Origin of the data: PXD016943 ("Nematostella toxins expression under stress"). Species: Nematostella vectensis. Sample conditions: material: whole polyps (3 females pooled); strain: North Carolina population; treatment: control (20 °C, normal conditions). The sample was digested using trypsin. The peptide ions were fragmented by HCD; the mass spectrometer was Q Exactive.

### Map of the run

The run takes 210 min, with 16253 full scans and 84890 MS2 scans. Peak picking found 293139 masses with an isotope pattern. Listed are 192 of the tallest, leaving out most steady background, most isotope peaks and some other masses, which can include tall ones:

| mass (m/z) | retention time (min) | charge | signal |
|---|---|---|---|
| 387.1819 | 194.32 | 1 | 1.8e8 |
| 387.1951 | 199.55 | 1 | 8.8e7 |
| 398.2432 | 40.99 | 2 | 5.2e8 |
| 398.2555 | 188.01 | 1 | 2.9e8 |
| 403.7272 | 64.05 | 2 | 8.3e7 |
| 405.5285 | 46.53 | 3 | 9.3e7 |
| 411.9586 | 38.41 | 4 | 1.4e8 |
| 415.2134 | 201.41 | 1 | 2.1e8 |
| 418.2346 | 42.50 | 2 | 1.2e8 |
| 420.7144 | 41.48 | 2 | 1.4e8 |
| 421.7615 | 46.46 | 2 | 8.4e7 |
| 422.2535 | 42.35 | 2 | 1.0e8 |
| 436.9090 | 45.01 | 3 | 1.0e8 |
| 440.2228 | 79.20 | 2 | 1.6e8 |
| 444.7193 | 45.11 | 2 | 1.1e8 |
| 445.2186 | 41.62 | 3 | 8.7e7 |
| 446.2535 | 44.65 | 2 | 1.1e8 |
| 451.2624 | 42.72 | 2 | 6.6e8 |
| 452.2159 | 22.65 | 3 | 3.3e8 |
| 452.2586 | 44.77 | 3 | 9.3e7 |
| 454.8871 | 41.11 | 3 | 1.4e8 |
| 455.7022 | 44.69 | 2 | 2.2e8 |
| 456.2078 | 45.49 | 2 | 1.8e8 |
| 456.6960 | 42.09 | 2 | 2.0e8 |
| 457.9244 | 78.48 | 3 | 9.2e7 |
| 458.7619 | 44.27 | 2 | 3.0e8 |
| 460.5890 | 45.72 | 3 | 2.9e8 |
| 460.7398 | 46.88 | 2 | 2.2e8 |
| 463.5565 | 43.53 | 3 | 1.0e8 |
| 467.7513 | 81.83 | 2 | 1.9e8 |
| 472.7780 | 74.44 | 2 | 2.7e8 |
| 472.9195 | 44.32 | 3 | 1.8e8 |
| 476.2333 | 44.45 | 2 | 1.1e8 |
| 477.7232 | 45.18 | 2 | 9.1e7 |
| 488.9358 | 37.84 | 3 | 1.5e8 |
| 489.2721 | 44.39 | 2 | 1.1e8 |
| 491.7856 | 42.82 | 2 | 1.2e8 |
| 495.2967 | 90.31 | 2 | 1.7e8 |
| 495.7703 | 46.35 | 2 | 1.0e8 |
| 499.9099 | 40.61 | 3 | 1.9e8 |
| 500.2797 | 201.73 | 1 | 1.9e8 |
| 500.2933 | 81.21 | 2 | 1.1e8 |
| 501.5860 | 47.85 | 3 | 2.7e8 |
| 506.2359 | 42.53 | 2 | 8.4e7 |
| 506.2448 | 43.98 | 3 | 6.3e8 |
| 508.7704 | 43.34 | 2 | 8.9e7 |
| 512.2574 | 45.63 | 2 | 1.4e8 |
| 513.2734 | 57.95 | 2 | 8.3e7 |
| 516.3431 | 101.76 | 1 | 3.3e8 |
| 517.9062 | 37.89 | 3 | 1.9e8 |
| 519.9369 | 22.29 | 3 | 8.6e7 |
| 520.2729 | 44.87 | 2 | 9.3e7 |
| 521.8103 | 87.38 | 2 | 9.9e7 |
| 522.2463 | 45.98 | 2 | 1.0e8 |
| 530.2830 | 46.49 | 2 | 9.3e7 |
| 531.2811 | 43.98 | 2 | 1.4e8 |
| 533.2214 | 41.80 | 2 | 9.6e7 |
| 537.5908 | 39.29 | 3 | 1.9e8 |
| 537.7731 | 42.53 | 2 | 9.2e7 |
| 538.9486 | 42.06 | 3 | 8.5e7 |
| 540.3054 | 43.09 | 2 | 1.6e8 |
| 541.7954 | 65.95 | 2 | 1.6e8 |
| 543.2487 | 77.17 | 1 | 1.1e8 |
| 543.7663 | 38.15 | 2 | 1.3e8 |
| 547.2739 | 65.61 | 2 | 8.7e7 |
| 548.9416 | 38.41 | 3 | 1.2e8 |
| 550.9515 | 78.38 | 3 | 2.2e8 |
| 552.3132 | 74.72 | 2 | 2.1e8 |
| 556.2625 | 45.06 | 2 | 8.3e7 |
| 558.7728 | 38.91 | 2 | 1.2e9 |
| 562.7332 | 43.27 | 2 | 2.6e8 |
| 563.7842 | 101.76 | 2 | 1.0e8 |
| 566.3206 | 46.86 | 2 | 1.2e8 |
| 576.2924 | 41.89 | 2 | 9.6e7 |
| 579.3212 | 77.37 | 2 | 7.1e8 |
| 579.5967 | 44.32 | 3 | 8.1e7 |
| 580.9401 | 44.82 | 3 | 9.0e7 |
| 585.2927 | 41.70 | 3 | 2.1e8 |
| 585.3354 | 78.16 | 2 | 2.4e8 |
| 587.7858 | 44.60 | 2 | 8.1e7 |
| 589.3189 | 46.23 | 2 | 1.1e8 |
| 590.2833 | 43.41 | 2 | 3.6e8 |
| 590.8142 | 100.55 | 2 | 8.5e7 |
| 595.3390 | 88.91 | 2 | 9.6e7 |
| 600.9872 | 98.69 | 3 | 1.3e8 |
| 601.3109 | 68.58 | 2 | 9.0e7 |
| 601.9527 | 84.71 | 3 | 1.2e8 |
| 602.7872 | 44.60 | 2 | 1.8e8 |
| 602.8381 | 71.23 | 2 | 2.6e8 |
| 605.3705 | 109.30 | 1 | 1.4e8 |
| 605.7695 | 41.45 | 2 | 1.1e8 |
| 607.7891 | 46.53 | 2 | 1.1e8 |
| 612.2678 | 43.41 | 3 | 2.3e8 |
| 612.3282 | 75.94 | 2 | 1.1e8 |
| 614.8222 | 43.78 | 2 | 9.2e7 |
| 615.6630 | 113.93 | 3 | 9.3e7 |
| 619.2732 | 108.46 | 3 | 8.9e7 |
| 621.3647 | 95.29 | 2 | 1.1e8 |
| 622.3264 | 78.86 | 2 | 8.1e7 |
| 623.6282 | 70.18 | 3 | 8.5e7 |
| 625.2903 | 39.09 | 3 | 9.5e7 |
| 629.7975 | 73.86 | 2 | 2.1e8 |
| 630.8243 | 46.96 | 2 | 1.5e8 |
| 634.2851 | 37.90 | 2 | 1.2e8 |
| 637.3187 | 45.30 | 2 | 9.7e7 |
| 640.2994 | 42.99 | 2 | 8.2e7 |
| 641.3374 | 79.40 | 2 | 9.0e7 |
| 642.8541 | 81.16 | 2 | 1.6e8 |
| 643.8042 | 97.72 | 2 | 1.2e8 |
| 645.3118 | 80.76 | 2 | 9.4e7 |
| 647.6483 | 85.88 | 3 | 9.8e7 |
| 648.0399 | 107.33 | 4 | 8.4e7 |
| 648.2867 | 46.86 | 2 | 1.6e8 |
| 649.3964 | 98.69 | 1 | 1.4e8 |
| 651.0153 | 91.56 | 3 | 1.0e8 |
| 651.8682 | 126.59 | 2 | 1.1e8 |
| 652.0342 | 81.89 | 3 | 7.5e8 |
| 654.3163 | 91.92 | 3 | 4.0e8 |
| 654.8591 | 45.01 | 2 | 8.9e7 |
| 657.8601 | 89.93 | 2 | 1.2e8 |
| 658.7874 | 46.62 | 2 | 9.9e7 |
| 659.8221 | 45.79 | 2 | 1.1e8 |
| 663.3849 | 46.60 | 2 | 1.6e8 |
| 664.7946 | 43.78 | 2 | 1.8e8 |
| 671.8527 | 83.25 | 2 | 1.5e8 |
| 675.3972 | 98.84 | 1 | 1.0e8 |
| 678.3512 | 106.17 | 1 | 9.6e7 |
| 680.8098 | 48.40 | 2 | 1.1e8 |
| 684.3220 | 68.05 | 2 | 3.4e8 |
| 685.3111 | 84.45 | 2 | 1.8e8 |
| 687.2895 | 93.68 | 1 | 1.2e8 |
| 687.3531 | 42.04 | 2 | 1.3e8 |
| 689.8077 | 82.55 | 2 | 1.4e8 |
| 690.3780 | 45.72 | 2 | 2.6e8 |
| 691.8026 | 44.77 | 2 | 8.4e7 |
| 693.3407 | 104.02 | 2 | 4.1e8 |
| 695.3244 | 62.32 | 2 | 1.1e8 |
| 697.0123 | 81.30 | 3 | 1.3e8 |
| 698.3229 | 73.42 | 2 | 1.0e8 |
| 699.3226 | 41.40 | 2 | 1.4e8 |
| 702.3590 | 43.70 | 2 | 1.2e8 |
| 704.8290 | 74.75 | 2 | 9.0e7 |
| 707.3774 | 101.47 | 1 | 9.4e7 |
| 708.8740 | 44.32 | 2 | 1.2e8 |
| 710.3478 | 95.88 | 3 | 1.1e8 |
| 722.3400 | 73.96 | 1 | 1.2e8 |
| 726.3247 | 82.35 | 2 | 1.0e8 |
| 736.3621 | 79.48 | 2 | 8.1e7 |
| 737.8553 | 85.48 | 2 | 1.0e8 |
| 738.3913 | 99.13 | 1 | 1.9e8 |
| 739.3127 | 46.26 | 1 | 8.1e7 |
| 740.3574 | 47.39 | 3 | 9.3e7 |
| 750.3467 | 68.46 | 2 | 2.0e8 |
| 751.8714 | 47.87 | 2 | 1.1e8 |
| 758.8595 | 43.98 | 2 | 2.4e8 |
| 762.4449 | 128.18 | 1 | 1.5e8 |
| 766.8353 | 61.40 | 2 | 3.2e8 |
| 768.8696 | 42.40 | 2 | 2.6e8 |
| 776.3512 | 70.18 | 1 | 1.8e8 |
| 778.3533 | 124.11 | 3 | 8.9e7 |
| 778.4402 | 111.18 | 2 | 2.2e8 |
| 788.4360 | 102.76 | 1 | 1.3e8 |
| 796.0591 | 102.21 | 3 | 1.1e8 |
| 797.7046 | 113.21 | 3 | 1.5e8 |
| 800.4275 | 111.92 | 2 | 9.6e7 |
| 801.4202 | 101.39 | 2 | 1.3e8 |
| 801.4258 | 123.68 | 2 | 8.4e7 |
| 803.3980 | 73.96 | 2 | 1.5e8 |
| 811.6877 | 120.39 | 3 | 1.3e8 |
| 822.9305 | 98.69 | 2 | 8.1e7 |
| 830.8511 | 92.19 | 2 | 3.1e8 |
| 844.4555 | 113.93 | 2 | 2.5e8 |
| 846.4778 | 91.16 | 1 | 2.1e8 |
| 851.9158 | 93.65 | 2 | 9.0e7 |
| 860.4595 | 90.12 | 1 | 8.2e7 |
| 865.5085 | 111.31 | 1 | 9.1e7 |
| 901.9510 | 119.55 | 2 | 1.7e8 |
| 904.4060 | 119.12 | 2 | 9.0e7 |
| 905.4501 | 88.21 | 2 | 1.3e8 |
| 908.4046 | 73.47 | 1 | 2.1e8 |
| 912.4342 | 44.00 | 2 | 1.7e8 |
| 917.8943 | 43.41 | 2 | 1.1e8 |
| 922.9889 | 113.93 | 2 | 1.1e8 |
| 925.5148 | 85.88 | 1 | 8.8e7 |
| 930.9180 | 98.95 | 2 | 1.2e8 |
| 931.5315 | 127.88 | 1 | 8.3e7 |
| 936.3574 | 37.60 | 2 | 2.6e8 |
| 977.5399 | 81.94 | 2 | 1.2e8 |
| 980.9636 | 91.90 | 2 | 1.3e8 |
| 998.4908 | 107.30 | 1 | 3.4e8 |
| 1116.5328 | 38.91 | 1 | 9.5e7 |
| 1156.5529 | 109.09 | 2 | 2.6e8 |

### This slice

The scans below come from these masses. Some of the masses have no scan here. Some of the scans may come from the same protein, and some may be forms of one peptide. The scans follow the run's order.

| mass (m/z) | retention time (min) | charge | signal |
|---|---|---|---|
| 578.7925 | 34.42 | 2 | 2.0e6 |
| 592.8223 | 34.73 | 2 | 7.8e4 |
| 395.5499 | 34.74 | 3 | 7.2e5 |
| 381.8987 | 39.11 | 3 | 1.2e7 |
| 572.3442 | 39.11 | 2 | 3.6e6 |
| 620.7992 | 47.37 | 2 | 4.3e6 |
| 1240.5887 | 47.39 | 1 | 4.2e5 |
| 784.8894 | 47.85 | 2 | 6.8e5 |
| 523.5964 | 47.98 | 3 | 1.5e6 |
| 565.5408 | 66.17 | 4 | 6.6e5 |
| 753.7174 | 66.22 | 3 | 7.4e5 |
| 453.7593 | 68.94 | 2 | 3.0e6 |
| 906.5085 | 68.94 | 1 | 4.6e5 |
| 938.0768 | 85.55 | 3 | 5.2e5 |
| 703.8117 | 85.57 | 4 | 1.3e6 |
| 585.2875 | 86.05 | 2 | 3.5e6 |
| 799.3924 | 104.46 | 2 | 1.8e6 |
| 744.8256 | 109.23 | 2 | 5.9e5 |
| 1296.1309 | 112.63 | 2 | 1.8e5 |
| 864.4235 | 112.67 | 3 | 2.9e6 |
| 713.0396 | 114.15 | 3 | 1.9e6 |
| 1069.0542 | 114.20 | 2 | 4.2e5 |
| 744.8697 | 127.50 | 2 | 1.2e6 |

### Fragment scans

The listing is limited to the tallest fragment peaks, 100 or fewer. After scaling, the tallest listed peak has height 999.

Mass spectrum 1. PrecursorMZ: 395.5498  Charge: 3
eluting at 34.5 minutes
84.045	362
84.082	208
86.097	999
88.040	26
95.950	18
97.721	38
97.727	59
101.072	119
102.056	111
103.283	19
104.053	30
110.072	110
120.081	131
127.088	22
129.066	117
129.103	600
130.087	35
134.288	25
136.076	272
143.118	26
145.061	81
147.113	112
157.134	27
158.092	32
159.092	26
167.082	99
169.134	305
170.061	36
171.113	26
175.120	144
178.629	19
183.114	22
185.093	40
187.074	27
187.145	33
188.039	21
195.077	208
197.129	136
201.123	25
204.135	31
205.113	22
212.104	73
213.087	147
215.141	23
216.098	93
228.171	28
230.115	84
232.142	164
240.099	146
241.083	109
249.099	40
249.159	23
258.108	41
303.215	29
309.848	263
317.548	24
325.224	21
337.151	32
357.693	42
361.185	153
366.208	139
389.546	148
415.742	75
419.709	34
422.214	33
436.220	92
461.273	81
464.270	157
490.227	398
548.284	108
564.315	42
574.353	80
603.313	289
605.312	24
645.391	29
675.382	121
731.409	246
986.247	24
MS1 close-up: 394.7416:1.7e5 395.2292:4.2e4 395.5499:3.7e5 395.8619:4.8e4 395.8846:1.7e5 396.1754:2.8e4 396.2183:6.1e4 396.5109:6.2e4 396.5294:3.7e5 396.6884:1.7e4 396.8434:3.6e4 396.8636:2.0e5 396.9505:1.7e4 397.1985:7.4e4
Shortlist:
#1 QEPVKIEEGR (confident, 99%)
Ions assigned: 84.045: immonium E-H2O, 84.082: immonium K-NH3, 86.097: immonium L/I, 101.072: a(1), 102.056: immonium E, 158.092: y(1)-NH3, 169.134: internal PV-CO, 175.120: y(1), 187.074: internal EG, 197.129: internal PV, 228.171: internal VK, 230.115: a(2), 232.142: y(2), 240.099: b(2)-H2O, 241.083: b(2)-NH3, 258.108: b(2), 309.848: y(8)^3, 325.224: internal PVK, 337.151: b(3)-H2O, 357.693: y(6)-NH3^2, 361.185: y(3), 366.208: y(6)^2, 389.546: p-H2O^3, 415.742: y(7)^2, 436.220: b(4)-H2O, 464.270: y(8)^2, 490.227: y(4), 564.315: b(5)-H2O, 603.313: y(5), 731.409: y(6)

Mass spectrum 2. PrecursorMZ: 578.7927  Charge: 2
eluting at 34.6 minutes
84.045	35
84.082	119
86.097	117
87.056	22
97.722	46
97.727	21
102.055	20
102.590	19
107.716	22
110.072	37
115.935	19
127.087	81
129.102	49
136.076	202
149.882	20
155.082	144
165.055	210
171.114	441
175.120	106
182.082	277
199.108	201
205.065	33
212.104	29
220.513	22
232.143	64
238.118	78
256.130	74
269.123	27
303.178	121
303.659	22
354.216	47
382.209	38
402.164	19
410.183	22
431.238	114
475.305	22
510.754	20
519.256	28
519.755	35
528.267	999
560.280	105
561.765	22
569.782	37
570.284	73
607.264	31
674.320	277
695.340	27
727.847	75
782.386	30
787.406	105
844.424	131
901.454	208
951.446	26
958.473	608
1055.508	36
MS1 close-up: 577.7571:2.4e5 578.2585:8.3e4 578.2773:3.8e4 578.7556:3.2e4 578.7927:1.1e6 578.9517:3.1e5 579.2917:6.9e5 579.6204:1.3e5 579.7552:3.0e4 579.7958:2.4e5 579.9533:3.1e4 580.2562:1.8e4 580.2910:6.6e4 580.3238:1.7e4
Shortlist:
#1 TPGGGLNEQAGR (confident, 99%)
Ions assigned: 84.045: immonium E-H2O, 86.097: immonium L/I, 87.056: immonium N, 102.055: immonium E, 127.087: internal PG-CO, 155.082: internal PG, 171.114: a(2), 175.120: y(1), 199.108: b(2), 212.104: internal PGG, 232.143: y(2), 238.118: b(3)-H2O, 256.130: b(3), 269.123: internal PGGG, 303.178: y(3), 382.209: internal PGGGL, 431.238: y(4), 519.256: y(11)-H2O^2, 519.755: y(11)-NH3^2, 528.267: y(11)^2, 560.280: y(5), 569.782: p-H2O^2, 674.320: y(6), 787.406: y(7), 844.424: y(8), 901.454: y(9), 958.473: y(10)

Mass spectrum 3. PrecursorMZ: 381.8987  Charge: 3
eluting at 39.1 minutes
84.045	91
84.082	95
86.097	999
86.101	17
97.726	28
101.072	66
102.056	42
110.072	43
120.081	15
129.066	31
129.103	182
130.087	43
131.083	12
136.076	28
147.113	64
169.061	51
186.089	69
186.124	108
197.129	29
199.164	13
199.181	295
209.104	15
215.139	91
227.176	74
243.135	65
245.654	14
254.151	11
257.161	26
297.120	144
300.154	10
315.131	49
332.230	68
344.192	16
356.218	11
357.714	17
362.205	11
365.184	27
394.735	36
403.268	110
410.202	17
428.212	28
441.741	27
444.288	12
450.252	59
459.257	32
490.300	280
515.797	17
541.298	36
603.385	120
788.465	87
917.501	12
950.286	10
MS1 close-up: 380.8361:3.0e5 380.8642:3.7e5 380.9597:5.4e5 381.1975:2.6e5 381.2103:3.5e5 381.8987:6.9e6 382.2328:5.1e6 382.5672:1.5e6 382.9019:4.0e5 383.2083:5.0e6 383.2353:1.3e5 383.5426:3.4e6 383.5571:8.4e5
Shortlist:
#1 LLEGQISAGKK (confident, 99%)
Ions assigned: 84.045: immonium E-H2O, 84.082: immonium K-NH3, 86.097: immonium L/I, 101.072: immonium Q, 102.056: immonium E, 129.066: internal AG, 129.103: y(1)-H2O, 130.087: y(1)-NH3, 147.113: y(1), 186.089: internal GQ, 186.124: internal GK, 199.181: a(2), 215.139: internal LE-CO, 227.176: b(2), 243.135: internal LE, 245.654: y(5)^2, 257.161: internal AGK, 297.120: internal EGQ-H2O, 300.154: internal LEG, 315.131: internal EGQ, 332.230: y(3), 344.192: internal SAGK, 356.218: b(3), 357.714: y(7)-NH3^2, 394.735: y(8)^2, 403.268: y(4), 428.212: internal LEGQ, 450.252: y(9)-H2O^2, 459.257: y(9)^2, 490.300: y(5), 515.797: y(10)^2, 541.298: b(5), 603.385: y(6), 788.465: y(8), 917.501: y(9)

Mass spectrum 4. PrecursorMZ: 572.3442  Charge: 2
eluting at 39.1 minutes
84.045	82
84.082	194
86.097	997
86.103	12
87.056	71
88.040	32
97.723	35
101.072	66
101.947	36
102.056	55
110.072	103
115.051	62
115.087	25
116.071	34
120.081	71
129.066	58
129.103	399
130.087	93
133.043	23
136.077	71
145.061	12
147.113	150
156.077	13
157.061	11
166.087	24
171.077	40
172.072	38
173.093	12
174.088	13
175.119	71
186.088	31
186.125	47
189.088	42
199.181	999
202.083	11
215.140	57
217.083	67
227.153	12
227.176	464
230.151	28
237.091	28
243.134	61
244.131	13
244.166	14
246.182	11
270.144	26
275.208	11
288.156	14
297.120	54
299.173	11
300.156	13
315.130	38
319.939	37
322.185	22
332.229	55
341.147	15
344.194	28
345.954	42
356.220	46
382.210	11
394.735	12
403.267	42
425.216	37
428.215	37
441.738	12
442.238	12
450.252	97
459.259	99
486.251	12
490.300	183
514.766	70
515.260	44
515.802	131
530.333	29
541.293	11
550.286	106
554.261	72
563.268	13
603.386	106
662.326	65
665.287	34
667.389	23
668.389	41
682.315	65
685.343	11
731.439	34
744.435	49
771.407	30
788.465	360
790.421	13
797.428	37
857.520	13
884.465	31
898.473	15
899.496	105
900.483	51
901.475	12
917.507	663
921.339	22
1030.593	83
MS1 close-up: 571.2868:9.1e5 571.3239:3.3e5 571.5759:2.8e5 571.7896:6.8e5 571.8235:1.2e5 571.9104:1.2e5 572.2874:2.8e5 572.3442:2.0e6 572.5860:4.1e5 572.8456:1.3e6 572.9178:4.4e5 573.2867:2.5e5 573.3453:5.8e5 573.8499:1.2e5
Same neutral mass as scan 3, in a different charge state and at about the same time. Shared peaks include that scan's y(4), y(5), y(6), y(8), y(8)^2, y(9), y(9)^2 and y(10)^2.
Shortlist:
#1 LLEGQISAGKK (confident, 99%)
Ions assigned: 84.045: immonium E-H2O, 84.082: immonium K-NH3, 86.097: immonium L/I, 101.072: immonium Q, 102.056: immonium E, 129.066: internal AG, 129.103: y(1)-H2O, 130.087: y(1)-NH3, 147.113: y(1), 186.088: internal GQ, 186.125: internal GK, 199.181: a(2), 215.140: internal LE-CO, 227.176: b(2), 243.134: internal LE, 275.208: y(2), 297.120: internal EGQ-H2O, 299.173: internal GQI, 300.156: internal LEG, 315.130: internal EGQ, 332.229: y(3), 344.194: internal SAGK, 356.220: b(3), 394.735: y(8)^2, 403.267: y(4), 428.215: internal LEGQ, 450.252: y(9)-H2O^2, 459.259: y(9)^2, 490.300: y(5), 515.802: y(10)^2, 541.293: b(5), 603.386: y(6), 731.439: y(7), 788.465: y(8), 899.496: y(9)-H2O, 900.483: y(9)-NH3, 917.507: y(9), 1030.593: y(10)

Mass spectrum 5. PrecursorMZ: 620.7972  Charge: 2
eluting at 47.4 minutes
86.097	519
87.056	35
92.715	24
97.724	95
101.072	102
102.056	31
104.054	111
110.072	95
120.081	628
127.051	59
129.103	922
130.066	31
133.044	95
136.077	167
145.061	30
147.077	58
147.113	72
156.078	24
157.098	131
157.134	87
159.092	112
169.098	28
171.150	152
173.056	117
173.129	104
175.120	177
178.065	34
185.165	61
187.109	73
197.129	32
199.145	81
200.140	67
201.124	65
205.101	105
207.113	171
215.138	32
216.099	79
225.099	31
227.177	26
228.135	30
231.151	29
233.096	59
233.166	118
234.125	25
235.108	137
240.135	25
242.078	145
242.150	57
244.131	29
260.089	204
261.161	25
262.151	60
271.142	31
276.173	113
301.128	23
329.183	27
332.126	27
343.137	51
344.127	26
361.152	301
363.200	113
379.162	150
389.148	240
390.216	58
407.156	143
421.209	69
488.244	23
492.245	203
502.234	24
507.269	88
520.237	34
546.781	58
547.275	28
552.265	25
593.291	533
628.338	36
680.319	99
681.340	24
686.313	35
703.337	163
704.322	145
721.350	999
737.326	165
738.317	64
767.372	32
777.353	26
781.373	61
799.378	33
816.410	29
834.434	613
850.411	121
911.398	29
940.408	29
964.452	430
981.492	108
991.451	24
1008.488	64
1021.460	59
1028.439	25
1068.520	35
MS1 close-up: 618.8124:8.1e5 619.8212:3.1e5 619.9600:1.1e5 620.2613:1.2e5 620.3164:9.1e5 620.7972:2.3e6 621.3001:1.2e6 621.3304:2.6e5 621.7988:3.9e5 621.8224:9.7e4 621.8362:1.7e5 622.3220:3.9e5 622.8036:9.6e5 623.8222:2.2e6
Shortlist:
#1 GDSFIQTETSR (confident, 99%)
Ions assigned: 86.097: immonium L/I, 101.072: immonium Q, 102.056: immonium E, 120.081: immonium F, 145.061: a(2), 173.056: b(2), 175.120: y(1), 207.113: internal SF-CO, 233.166: internal FI-CO, 235.108: internal SF, 242.078: b(3)-H2O, 242.150: internal IQ, 260.089: b(3), 261.161: internal FI, 262.151: y(2), 363.200: y(3), 379.162: a(4), 389.148: b(4)-H2O, 407.156: b(4), 492.245: y(4), 502.234: b(5)-H2O, 520.237: b(5), 593.291: y(5), 703.337: y(6)-H2O, 704.322: y(6)-NH3, 721.350: y(6), 834.434: y(7)

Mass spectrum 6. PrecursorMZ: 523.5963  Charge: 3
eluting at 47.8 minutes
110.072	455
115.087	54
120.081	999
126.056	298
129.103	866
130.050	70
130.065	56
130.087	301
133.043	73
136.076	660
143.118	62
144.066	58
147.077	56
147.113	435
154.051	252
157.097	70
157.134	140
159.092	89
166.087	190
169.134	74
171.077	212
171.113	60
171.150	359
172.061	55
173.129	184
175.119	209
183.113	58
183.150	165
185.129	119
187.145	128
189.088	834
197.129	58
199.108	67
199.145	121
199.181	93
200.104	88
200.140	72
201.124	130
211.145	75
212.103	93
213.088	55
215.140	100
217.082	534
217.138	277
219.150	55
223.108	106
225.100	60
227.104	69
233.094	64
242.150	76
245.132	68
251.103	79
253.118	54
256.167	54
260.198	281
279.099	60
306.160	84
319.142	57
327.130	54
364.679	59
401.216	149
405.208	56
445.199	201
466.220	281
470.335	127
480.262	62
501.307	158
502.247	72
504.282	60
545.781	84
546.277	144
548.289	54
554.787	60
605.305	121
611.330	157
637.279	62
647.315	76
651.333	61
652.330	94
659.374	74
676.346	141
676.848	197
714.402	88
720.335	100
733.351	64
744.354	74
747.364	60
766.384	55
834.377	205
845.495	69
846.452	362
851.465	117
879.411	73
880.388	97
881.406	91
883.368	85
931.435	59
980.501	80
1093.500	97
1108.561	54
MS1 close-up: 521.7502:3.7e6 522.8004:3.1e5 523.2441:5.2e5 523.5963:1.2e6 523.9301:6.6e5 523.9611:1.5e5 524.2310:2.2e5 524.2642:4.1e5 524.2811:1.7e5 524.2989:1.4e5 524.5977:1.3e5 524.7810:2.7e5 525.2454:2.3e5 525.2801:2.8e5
Shortlist:
#1 SEMIQEHDEPILK (confident, 99%)
Ions assigned: 110.072: immonium H, 129.103: y(1)-H2O, 130.087: y(1)-NH3, 147.113: y(1), 187.145: y(3)^2, 189.088: a(2), 217.082: b(2), 260.198: y(2), 470.335: y(4), 545.781: y(9)-H2O^2, 546.277: y(9)-NH3^2, 554.787: y(9)^2, 611.330: y(10)^2, 676.848: y(11)^2, 714.402: y(6), 851.465: y(7), 980.501: y(8), 1108.561: y(9)

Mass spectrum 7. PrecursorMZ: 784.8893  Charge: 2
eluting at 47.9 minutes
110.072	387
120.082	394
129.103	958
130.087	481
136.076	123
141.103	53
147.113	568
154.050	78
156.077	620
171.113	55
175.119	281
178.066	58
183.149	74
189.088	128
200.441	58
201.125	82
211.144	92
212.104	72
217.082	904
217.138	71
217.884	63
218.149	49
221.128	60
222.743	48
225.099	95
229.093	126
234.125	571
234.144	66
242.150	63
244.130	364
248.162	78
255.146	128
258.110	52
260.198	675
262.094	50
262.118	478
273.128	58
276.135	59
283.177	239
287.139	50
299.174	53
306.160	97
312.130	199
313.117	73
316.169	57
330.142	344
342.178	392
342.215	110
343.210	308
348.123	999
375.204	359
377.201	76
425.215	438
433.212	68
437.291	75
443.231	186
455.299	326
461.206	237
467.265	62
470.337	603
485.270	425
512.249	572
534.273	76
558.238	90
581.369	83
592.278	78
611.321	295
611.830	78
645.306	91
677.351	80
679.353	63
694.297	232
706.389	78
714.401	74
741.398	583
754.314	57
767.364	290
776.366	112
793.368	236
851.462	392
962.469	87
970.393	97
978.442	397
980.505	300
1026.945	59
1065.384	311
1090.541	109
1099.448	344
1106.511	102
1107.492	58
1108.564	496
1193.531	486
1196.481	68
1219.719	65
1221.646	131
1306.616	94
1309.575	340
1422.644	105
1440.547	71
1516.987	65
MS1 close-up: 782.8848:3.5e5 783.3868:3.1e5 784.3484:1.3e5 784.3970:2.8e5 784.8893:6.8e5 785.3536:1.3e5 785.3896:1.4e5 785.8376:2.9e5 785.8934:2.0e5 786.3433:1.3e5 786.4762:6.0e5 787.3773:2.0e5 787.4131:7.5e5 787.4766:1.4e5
The same neutral mass as scan 6, at another charge and at about the same time. Shared peaks include scan 6's y(1), y(2), y(4), y(6), y(7), y(8), y(9) and y(10)^2.
Shortlist:
#1 SEMIQEHDEPILK (confident, 99%)
Ions assigned: 110.072: immonium H, 129.103: y(1)-H2O, 130.087: y(1)-NH3, 147.113: y(1), 189.088: a(2), 217.082: b(2), 260.198: y(2), 348.123: b(3), 433.212: a(4), 461.206: b(4), 470.337: y(4), 581.369: y(5)-H2O, 611.321: y(10)^2, 714.401: y(6), 776.366: p-NH3^2, 851.462: y(7), 970.393: b(8), 980.505: y(8), 1090.541: y(9)-H2O, 1099.448: b(9), 1108.564: y(9), 1196.481: b(10), 1221.646: y(10), 1309.575: b(11), 1422.644: b(12)

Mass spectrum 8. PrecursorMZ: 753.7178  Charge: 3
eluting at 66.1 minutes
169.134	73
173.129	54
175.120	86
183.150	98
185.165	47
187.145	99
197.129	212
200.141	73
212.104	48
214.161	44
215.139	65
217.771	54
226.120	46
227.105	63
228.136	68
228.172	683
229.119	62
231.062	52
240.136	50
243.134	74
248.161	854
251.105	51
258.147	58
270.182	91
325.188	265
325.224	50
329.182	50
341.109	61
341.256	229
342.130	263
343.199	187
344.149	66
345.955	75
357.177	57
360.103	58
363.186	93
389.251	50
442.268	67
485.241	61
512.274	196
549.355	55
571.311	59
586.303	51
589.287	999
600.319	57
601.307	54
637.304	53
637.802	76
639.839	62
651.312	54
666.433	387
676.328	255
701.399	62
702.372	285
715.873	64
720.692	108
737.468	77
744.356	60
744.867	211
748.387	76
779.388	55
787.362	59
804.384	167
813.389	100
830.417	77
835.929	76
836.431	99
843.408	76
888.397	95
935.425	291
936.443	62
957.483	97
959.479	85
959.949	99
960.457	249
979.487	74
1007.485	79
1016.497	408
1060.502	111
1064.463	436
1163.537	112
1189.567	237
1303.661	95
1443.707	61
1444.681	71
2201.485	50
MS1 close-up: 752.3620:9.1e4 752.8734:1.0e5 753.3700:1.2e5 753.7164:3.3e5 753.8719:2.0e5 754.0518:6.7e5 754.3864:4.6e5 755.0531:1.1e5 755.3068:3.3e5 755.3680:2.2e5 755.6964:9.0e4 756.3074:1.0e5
Shortlist:
#1 VKIDDEEKIETEQLPEDTK (confident, 99%)
Ions assigned: 215.139: internal IE-CO, 227.105: internal PE, 228.172: b(2), 229.119: internal ID, 231.062: internal DD, 240.136: internal EK-H2O, 243.134: internal IE, 248.161: y(2), 258.147: internal EK, 341.256: b(3), 342.130: internal PED, 344.149: internal IDD, 360.103: internal DDE, 363.186: y(3), 571.311: b(5), 589.287: y(5), 600.319: b(10)^2, 702.372: y(6), 715.873: y(12)^2, 720.692: y(18)^3, 779.388: b(13)^2, 813.389: y(7)-NH3, 830.417: y(7), 835.929: b(14)^2, 836.431: b(14)^2 M+1, 957.483: b(8), 959.479: y(8), 959.949: y(16)^2, 1007.485: y(17)-H2O^2, 1016.497: y(17)^2, 1060.502: y(9), 1189.567: y(10)

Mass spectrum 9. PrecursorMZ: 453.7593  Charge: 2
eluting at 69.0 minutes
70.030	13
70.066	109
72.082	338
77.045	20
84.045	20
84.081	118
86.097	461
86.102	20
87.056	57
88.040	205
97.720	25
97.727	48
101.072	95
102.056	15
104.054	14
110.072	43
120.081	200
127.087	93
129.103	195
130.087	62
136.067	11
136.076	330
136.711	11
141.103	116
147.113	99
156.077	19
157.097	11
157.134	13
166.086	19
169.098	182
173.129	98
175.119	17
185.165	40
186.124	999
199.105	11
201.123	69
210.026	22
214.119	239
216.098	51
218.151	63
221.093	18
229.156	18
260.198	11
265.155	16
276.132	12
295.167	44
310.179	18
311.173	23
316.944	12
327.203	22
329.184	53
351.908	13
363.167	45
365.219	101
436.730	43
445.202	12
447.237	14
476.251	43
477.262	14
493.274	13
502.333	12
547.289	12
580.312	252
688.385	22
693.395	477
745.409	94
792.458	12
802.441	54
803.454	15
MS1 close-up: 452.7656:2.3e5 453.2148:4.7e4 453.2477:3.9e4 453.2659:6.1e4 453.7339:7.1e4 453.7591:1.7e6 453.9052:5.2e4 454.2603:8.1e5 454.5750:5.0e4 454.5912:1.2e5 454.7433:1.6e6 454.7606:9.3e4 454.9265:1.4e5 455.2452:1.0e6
Shortlist:
#1 NVLSQFAK (confident, 99%)
Ions assigned: 72.082: immonium V, 84.045: immonium Q-NH3, 84.081: immonium K-NH3, 86.097: immonium L/I, 87.056: a(1), 101.072: immonium Q, 120.081: immonium F, 129.103: y(1)-H2O, 130.087: y(1)-NH3, 147.113: y(1), 186.124: a(2), 201.123: y(2)-NH3, 214.119: b(2), 216.098: internal SQ, 218.151: y(2), 310.179: b(3)-NH3, 311.173: internal LSQ-H2O, 327.203: b(3), 329.184: internal LSQ, 363.167: internal SQF, 365.219: y(3), 476.251: y(4)-NH3, 493.274: y(4), 580.312: y(5), 693.395: y(6), 792.458: y(7)

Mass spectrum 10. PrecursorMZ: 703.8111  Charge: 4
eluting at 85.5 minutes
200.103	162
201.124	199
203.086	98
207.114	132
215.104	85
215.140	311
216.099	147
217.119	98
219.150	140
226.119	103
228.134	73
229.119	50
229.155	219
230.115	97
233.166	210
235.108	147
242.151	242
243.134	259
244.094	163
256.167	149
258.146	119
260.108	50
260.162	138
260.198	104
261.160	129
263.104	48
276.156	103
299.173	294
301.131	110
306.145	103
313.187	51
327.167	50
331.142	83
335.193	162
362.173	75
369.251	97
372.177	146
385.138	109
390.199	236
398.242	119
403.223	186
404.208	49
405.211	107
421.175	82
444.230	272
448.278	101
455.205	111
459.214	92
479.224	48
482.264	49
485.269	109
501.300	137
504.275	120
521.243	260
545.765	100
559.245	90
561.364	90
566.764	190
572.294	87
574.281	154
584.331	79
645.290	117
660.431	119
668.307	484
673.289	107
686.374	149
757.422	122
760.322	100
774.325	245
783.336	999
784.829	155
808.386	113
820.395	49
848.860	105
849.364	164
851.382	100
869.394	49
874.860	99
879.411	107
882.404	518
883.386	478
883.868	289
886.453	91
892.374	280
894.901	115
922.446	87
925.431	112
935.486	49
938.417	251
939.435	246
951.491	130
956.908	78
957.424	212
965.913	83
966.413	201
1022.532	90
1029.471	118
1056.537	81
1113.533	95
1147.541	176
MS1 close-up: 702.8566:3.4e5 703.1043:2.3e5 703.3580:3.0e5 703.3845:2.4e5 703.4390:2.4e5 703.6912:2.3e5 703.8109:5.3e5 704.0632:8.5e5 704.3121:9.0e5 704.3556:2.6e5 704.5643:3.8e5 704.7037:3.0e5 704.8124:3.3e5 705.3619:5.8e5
Shortlist:
#1 TNKDGEEYSSGRDEQSFVDFMNEK (confident, 99%)
Ions assigned: 216.099: b(2), 230.115: b(4)^2, 258.146: y(2)-H2O, 276.156: y(2), 327.167: b(3)-NH3, 362.173: internal FVD, 390.199: y(3), 459.214: b(4), 521.243: y(4), 645.290: b(6), 668.307: y(5), 774.325: b(7), 783.336: y(6), 784.829: b(14)^2, 848.860: b(15)^2, 849.364: b(15)^2 M+1, 851.382: y(14)^2, 882.404: y(7), 883.868: b(16)-NH3^2, 892.374: b(16)^2, 894.901: y(15)^2, 938.417: y(16)^2, 956.908: b(17)-H2O^2, 965.913: b(17)^2, 1029.471: y(8)

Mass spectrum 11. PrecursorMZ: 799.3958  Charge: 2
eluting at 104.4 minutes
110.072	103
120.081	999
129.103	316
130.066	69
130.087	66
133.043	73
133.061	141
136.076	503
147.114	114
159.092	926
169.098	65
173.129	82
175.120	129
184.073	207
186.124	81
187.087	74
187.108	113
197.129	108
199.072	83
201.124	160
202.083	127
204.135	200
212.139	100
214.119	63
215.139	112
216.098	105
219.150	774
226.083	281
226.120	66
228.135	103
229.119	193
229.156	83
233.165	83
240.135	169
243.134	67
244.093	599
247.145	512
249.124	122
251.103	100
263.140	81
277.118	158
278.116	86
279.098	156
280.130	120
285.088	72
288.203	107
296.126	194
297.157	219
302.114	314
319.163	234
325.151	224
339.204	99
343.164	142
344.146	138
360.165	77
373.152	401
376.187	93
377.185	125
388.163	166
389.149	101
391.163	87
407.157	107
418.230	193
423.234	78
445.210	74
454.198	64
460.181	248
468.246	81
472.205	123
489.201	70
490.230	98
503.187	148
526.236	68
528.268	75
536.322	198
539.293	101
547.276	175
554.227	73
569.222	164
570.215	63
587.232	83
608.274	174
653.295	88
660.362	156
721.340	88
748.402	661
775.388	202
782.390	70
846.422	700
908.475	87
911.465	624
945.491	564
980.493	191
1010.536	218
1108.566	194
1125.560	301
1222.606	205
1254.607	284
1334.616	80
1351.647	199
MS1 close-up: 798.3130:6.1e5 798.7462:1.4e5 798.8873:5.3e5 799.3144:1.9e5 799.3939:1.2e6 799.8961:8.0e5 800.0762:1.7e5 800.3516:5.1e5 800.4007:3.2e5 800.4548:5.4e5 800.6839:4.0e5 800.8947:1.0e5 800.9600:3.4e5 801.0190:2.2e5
Shortlist:
#1 VFENYVADIEVDGK (confident, 99%)
Ions assigned: 120.081: immonium F, 129.103: y(1)-H2O, 130.087: y(1)-NH3, 136.076: immonium Y, 147.114: y(1), 186.124: y(2)-H2O, 187.108: y(2)-NH3, 204.135: y(2), 219.150: a(2), 247.145: b(2), 319.163: y(3), 344.146: internal EVD, 373.152: internal FEN-H2O, 376.187: b(3), 377.185: internal NYV, 389.149: internal ENY-H2O, 391.163: internal FEN, 407.157: internal ENY, 418.230: y(4), 490.230: b(4), 547.276: y(5), 554.227: internal FENY, 653.295: b(5), 660.362: y(6), 775.388: y(7), 846.422: y(8), 945.491: y(9), 1108.566: y(10), 1222.606: y(11), 1334.616: y(12)-NH3, 1351.647: y(12)

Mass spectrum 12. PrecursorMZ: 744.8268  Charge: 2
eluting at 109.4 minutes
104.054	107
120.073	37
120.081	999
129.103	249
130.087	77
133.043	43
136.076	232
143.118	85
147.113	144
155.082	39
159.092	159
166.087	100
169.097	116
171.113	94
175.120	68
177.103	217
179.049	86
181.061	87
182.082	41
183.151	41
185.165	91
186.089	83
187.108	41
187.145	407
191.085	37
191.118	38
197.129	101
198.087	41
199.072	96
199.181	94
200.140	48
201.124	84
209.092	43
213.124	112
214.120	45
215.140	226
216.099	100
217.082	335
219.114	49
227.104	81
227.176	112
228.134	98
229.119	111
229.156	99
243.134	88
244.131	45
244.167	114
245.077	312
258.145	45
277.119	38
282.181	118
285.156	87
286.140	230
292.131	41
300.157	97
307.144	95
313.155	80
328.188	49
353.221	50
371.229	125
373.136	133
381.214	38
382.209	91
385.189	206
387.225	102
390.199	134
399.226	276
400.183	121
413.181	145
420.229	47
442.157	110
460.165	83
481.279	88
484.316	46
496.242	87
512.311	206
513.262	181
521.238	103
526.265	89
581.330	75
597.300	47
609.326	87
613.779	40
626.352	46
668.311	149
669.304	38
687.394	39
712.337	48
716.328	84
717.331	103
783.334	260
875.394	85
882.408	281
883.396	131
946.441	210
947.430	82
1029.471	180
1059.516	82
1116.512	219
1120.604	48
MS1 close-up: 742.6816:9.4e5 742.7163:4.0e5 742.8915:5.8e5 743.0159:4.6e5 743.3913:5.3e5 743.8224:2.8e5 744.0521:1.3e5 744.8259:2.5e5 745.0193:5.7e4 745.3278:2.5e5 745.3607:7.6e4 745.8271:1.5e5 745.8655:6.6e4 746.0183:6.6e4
Against scan 10, the neutral mass is about 1323.58 Da lighter. The peaks in common include scan 10's y(3), y(4), y(5), y(6), y(7) and y(8).
Shortlist:
#1 DEQSFVDFMNEK (confident, 99%)
Ions assigned: 104.054: immonium M, 120.081: immonium F, 129.103: y(1)-H2O, 130.087: y(1)-NH3, 147.113: y(1), 217.082: a(2), 245.077: b(2), 258.145: y(2)-H2O, 373.136: b(3), 390.199: y(3), 442.157: b(4)-H2O, 460.165: b(4), 521.238: y(4), 613.779: y(10)-H2O^2, 668.311: y(5), 783.334: y(6), 882.408: y(7), 1029.471: y(8), 1116.512: y(9)

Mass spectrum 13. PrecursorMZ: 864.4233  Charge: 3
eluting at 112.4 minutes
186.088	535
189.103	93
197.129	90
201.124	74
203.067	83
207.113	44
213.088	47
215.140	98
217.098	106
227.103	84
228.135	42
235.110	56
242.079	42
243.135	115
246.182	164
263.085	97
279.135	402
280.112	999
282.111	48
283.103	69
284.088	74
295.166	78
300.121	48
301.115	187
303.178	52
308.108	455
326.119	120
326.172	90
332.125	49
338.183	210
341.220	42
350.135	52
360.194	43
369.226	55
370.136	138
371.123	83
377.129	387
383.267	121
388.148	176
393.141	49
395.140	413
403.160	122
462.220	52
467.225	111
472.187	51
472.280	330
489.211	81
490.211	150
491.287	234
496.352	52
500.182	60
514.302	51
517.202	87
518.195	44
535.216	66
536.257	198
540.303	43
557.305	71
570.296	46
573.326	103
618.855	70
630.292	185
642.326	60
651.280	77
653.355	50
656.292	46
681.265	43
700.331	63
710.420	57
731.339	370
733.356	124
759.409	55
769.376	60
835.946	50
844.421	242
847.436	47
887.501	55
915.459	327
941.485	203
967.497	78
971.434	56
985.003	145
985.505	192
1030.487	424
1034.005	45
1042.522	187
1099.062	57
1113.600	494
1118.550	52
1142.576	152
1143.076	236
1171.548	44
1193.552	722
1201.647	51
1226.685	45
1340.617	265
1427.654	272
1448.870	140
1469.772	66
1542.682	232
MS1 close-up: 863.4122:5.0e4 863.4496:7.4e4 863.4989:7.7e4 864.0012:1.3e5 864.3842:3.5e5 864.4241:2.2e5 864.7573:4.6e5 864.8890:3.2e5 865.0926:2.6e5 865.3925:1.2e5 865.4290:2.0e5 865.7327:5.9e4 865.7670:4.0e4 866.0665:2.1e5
Shortlist:
#1 C[Carbamidomethyl]FSIDSPDSLENIPEKWTPEVK (confident, 99%)
Ions assigned: 246.182: y(2), 280.112: a(2), 282.111: internal DSP-H2O, 300.121: internal DSP, 308.108: b(2), 326.172: internal PEV, 377.129: b(3)-H2O, 395.140: b(3), 472.280: y(4), 490.211: b(4)-H2O, 557.305: y(9)^2, 573.326: y(5), 642.326: internal PEKWT, 656.292: internal PDSLEN, 759.409: y(6), 887.501: y(7), 941.485: y(16)^2, 985.003: y(17)^2, 985.505: y(17)^2 M+1, 1034.005: y(18)-NH3^2, 1042.522: y(18)^2, 1099.062: y(19)^2, 1113.600: y(9), 1142.576: y(20)^2, 1143.076: y(20)^2 M+1, 1226.685: y(10), 1469.772: y(12)

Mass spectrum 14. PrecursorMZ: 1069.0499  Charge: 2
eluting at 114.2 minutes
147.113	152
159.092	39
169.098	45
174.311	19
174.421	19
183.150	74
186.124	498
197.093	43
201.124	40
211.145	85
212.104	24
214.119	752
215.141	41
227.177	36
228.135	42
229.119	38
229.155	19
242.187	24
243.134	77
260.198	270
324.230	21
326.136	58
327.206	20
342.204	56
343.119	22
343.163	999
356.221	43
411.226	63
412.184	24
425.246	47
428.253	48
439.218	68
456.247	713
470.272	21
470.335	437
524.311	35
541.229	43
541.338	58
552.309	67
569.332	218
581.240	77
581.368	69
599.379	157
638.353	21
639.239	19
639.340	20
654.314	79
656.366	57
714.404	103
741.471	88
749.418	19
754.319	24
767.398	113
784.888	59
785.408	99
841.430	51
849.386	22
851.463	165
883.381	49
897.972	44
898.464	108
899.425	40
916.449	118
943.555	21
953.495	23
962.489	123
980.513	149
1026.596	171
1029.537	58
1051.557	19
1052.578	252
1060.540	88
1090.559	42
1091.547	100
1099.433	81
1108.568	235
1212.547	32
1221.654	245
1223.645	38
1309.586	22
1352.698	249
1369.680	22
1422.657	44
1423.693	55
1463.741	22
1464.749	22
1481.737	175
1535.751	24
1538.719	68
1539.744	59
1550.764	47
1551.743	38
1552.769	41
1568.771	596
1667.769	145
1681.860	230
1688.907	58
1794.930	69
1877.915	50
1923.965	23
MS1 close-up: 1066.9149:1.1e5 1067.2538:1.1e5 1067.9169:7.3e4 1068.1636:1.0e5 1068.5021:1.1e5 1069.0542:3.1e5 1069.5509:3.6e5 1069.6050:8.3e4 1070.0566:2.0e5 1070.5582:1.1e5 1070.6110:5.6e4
Against scan 6, the neutral mass is about 568.32 Da heavier. Recurring here: scan 6's y(1), y(2), y(4), y(6), y(7), y(8) and y(9). Shifted by that mass: that scan's b(2) to 785.408 (b(7) here).
Shortlist:
#1 NVELLSEMIQEHDEPILK (confident, 99%)
Ions assigned: 147.113: y(1), 183.150: internal PI-CO, 186.124: a(2), 197.093: b(2)-NH3, 201.124: internal LS, 211.145: internal PI, 214.119: b(2), 215.141: internal EL-CO, 227.177: internal LL, 229.119: internal VE, 242.187: y(2)-H2O, 243.134: internal EL, 260.198: y(2), 324.230: internal PIL, 326.136: b(3)-NH3, 342.204: internal VEL, 343.163: b(3), 356.221: internal ELL, 428.253: a(4), 439.218: b(4)-NH3, 456.247: b(4), 470.335: y(4), 541.338: a(5), 552.309: b(5)-NH3, 569.332: b(5), 581.368: y(5)-H2O, 599.379: y(5), 638.353: b(6)-H2O, 639.340: b(6)-NH3, 656.366: b(6), 714.404: y(6), 767.398: b(7)-H2O, 784.888: y(13)^2, 785.408: b(7), 841.430: y(14)^2, 851.463: y(7), 897.972: y(15)^2, 899.425: b(8)-NH3, 916.449: b(8), 953.495: y(16)-H2O^2, 962.489: y(16)^2, 980.513: y(8), 1029.537: b(9), 1060.540: p-NH3^2, 1090.559: y(9)-H2O, 1091.547: y(9)-NH3, 1108.568: y(9), 1221.654: y(10), 1352.698: y(11), 1423.693: b(12), 1481.737: y(12), 1538.719: b(13), 1550.764: y(13)-H2O, 1551.743: y(13)-NH3, 1568.771: y(13), 1667.769: b(14), 1681.860: y(14), 1794.930: y(15), 1877.915: b(16), 1923.965: y(16)

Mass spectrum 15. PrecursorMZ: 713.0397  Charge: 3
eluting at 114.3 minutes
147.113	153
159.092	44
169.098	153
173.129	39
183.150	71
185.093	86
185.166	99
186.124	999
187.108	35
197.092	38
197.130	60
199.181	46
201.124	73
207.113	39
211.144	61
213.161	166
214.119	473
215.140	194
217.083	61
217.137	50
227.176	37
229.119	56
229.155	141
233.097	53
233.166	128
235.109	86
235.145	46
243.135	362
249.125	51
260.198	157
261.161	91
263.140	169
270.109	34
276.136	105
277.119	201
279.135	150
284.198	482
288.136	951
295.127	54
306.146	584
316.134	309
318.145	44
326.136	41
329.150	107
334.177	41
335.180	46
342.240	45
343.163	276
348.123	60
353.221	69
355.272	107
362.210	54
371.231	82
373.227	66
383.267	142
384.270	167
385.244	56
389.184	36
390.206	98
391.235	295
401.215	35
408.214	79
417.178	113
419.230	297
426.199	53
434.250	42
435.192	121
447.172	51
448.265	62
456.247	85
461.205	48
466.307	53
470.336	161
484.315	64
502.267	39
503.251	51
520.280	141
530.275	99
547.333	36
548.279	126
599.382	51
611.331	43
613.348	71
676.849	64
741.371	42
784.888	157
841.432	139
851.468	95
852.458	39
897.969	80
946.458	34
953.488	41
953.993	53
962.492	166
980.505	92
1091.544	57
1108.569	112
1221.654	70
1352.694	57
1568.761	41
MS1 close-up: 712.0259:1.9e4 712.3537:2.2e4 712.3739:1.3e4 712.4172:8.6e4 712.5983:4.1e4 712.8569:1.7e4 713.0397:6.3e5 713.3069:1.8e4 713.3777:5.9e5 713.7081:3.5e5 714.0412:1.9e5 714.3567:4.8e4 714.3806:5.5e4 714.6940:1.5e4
The same neutral mass as scan 14, in a different charge state and at about the same time. Recurring here: scan 14's y(9), y(10), y(11), y(13), y(13)^2, y(14)^2, y(15)^2 and y(16)^2.
Shortlist:
#1 NVELLSEMIQEHDEPILK (confident, 99%)
Ions assigned: 147.113: y(1), 186.124: a(2), 197.092: b(2)-NH3, 214.119: b(2), 260.198: y(2), 326.136: b(3)-NH3, 343.163: b(3), 348.123: internal SEM, 355.272: y(3)-H2O, 456.247: b(4), 461.205: internal LSEM, 470.336: y(4), 599.382: y(5), 611.331: y(10)^2, 676.849: y(11)^2, 741.371: y(12)^2, 784.888: y(13)^2, 841.432: y(14)^2, 851.468: y(7), 897.969: y(15)^2, 953.488: y(16)-H2O^2, 953.993: y(16)-H2O^2 M+1, 962.492: y(16)^2, 980.505: y(8), 1091.544: y(9)-NH3, 1108.569: y(9), 1221.654: y(10), 1352.694: y(11), 1568.761: y(13)

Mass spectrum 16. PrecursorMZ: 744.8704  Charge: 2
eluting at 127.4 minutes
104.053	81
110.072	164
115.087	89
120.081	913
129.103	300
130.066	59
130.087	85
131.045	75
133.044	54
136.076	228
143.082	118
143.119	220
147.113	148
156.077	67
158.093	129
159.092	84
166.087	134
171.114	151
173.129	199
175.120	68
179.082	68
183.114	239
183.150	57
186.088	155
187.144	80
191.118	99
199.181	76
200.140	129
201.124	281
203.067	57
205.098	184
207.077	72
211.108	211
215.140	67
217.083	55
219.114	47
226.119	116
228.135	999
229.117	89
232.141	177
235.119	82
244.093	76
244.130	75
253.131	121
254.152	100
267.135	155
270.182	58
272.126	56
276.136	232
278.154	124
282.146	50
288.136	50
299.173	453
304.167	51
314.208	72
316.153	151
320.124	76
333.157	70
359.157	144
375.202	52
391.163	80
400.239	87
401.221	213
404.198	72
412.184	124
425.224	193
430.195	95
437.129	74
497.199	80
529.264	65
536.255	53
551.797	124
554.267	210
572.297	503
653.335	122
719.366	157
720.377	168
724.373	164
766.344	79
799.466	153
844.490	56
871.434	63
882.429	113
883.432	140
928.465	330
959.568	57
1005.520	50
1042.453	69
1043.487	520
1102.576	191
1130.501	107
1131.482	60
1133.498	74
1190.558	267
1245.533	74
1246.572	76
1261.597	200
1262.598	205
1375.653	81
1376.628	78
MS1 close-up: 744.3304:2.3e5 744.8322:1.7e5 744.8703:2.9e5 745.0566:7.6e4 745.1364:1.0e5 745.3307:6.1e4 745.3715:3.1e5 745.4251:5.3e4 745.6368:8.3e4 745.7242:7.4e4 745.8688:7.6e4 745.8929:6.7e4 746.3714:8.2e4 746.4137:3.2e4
Shortlist:
#1 INAFDGFAVEFMK (confident, 99%)
Ions assigned: 104.053: immonium M, 120.081: immonium F, 129.103: y(1)-H2O, 130.087: y(1)-NH3, 147.113: y(1), 200.140: a(2), 211.108: b(2)-NH3, 228.135: b(2), 276.136: internal GFA, 278.154: y(2), 282.146: b(3)-NH3, 299.173: b(3), 320.124: internal FDG, 333.157: internal NAF, 375.202: internal GFAV, 391.163: internal AFDG, 425.224: y(3), 536.255: y(4)-H2O, 554.267: y(4), 653.335: y(5), 724.373: y(6), 871.434: y(7), 928.465: y(8), 1043.487: y(9), 1190.558: y(10), 1261.597: y(11), 1262.598: y(11) M+1, 1375.653: y(12)

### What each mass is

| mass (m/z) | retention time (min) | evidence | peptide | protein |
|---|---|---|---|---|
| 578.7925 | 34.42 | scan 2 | TPGGGLNEQAGR | protein disulfide-isomerase (A7RMG9) |
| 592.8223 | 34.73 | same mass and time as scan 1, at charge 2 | QEPVKIEEGR | Uncharacterized protein (A7S9Y5) |
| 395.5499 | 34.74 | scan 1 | QEPVKIEEGR | Uncharacterized protein (A7S9Y5) |
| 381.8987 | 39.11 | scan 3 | LLEGQISAGKK | protein disulfide-isomerase (A7RMG9) |
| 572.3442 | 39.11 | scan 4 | LLEGQISAGKK | protein disulfide-isomerase (A7RMG9) |
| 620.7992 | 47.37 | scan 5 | GDSFIQTETSR | protein disulfide-isomerase (A7RMG9) |
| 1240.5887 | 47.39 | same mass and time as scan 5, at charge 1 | GDSFIQTETSR | protein disulfide-isomerase (A7RMG9) |
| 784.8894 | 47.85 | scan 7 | SEMIQEHDEPILK | Nucleosome assembly protein 1-like 1 (A7RZK7) |
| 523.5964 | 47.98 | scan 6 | SEMIQEHDEPILK | Nucleosome assembly protein 1-like 1 (A7RZK7) |
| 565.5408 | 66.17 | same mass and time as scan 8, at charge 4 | VKIDDEEKIETEQLPEDTK | Nucleosome assembly protein 1-like 1 (A7RZK7) |
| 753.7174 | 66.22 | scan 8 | VKIDDEEKIETEQLPEDTK | Nucleosome assembly protein 1-like 1 (A7RZK7) |
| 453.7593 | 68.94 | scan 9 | NVLSQFAK | protein disulfide-isomerase (A7RMG9) |
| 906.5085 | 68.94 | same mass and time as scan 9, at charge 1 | NVLSQFAK | protein disulfide-isomerase (A7RMG9) |
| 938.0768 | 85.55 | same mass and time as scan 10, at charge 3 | TNKDGEEYSSGRDEQSFVDFMNEK | protein disulfide-isomerase (A7RMG9) |
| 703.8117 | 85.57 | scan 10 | TNKDGEEYSSGRDEQSFVDFMNEK | protein disulfide-isomerase (A7RMG9) |
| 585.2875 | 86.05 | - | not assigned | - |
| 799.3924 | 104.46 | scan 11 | VFENYVADIEVDGK | Uncharacterized protein (A7S9Y5) |
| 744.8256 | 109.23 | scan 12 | DEQSFVDFMNEK | protein disulfide-isomerase (A7RMG9) |
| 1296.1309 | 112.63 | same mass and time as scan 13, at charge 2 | C[Carbamidomethyl]FSIDSPDSLENIPEKWTPEVK | Uncharacterized protein (A7S9Y5) |
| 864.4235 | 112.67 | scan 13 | C[Carbamidomethyl]FSIDSPDSLENIPEKWTPEVK | Uncharacterized protein (A7S9Y5) |
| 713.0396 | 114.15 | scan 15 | NVELLSEMIQEHDEPILK | Nucleosome assembly protein 1-like 1 (A7RZK7) |
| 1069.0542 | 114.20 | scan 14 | NVELLSEMIQEHDEPILK | Nucleosome assembly protein 1-like 1 (A7RZK7) |
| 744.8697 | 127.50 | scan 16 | INAFDGFAVEFMK | protein disulfide-isomerase (A7RMG9) |

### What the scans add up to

- Scans 1, 11 and 13: 3 peptides of Uncharacterized protein (NEMVEDRAFT_v1g243859, A7S9Y5). These scans cover residues 38-51, 83-104 and 136-145 of its 192 residues.
- Scans 2, 3, 4, 5, 9, 10, 12 and 16: 7 peptides of protein disulfide-isomerase (NEMVEDRAFT_v1g239368, A7RMG9). These scans cover residues 224-247, 253-277, 316-326, 330-340 and 348-355 of its 363 residues.
- Scans 6, 7, 8, 14 and 15: 3 peptides of Nucleosome assembly protein 1-like 1 (NEMVEDRAFT_v1g236778, A7RZK7). These scans cover residues 155-173 and 185-202 of its 412 residues.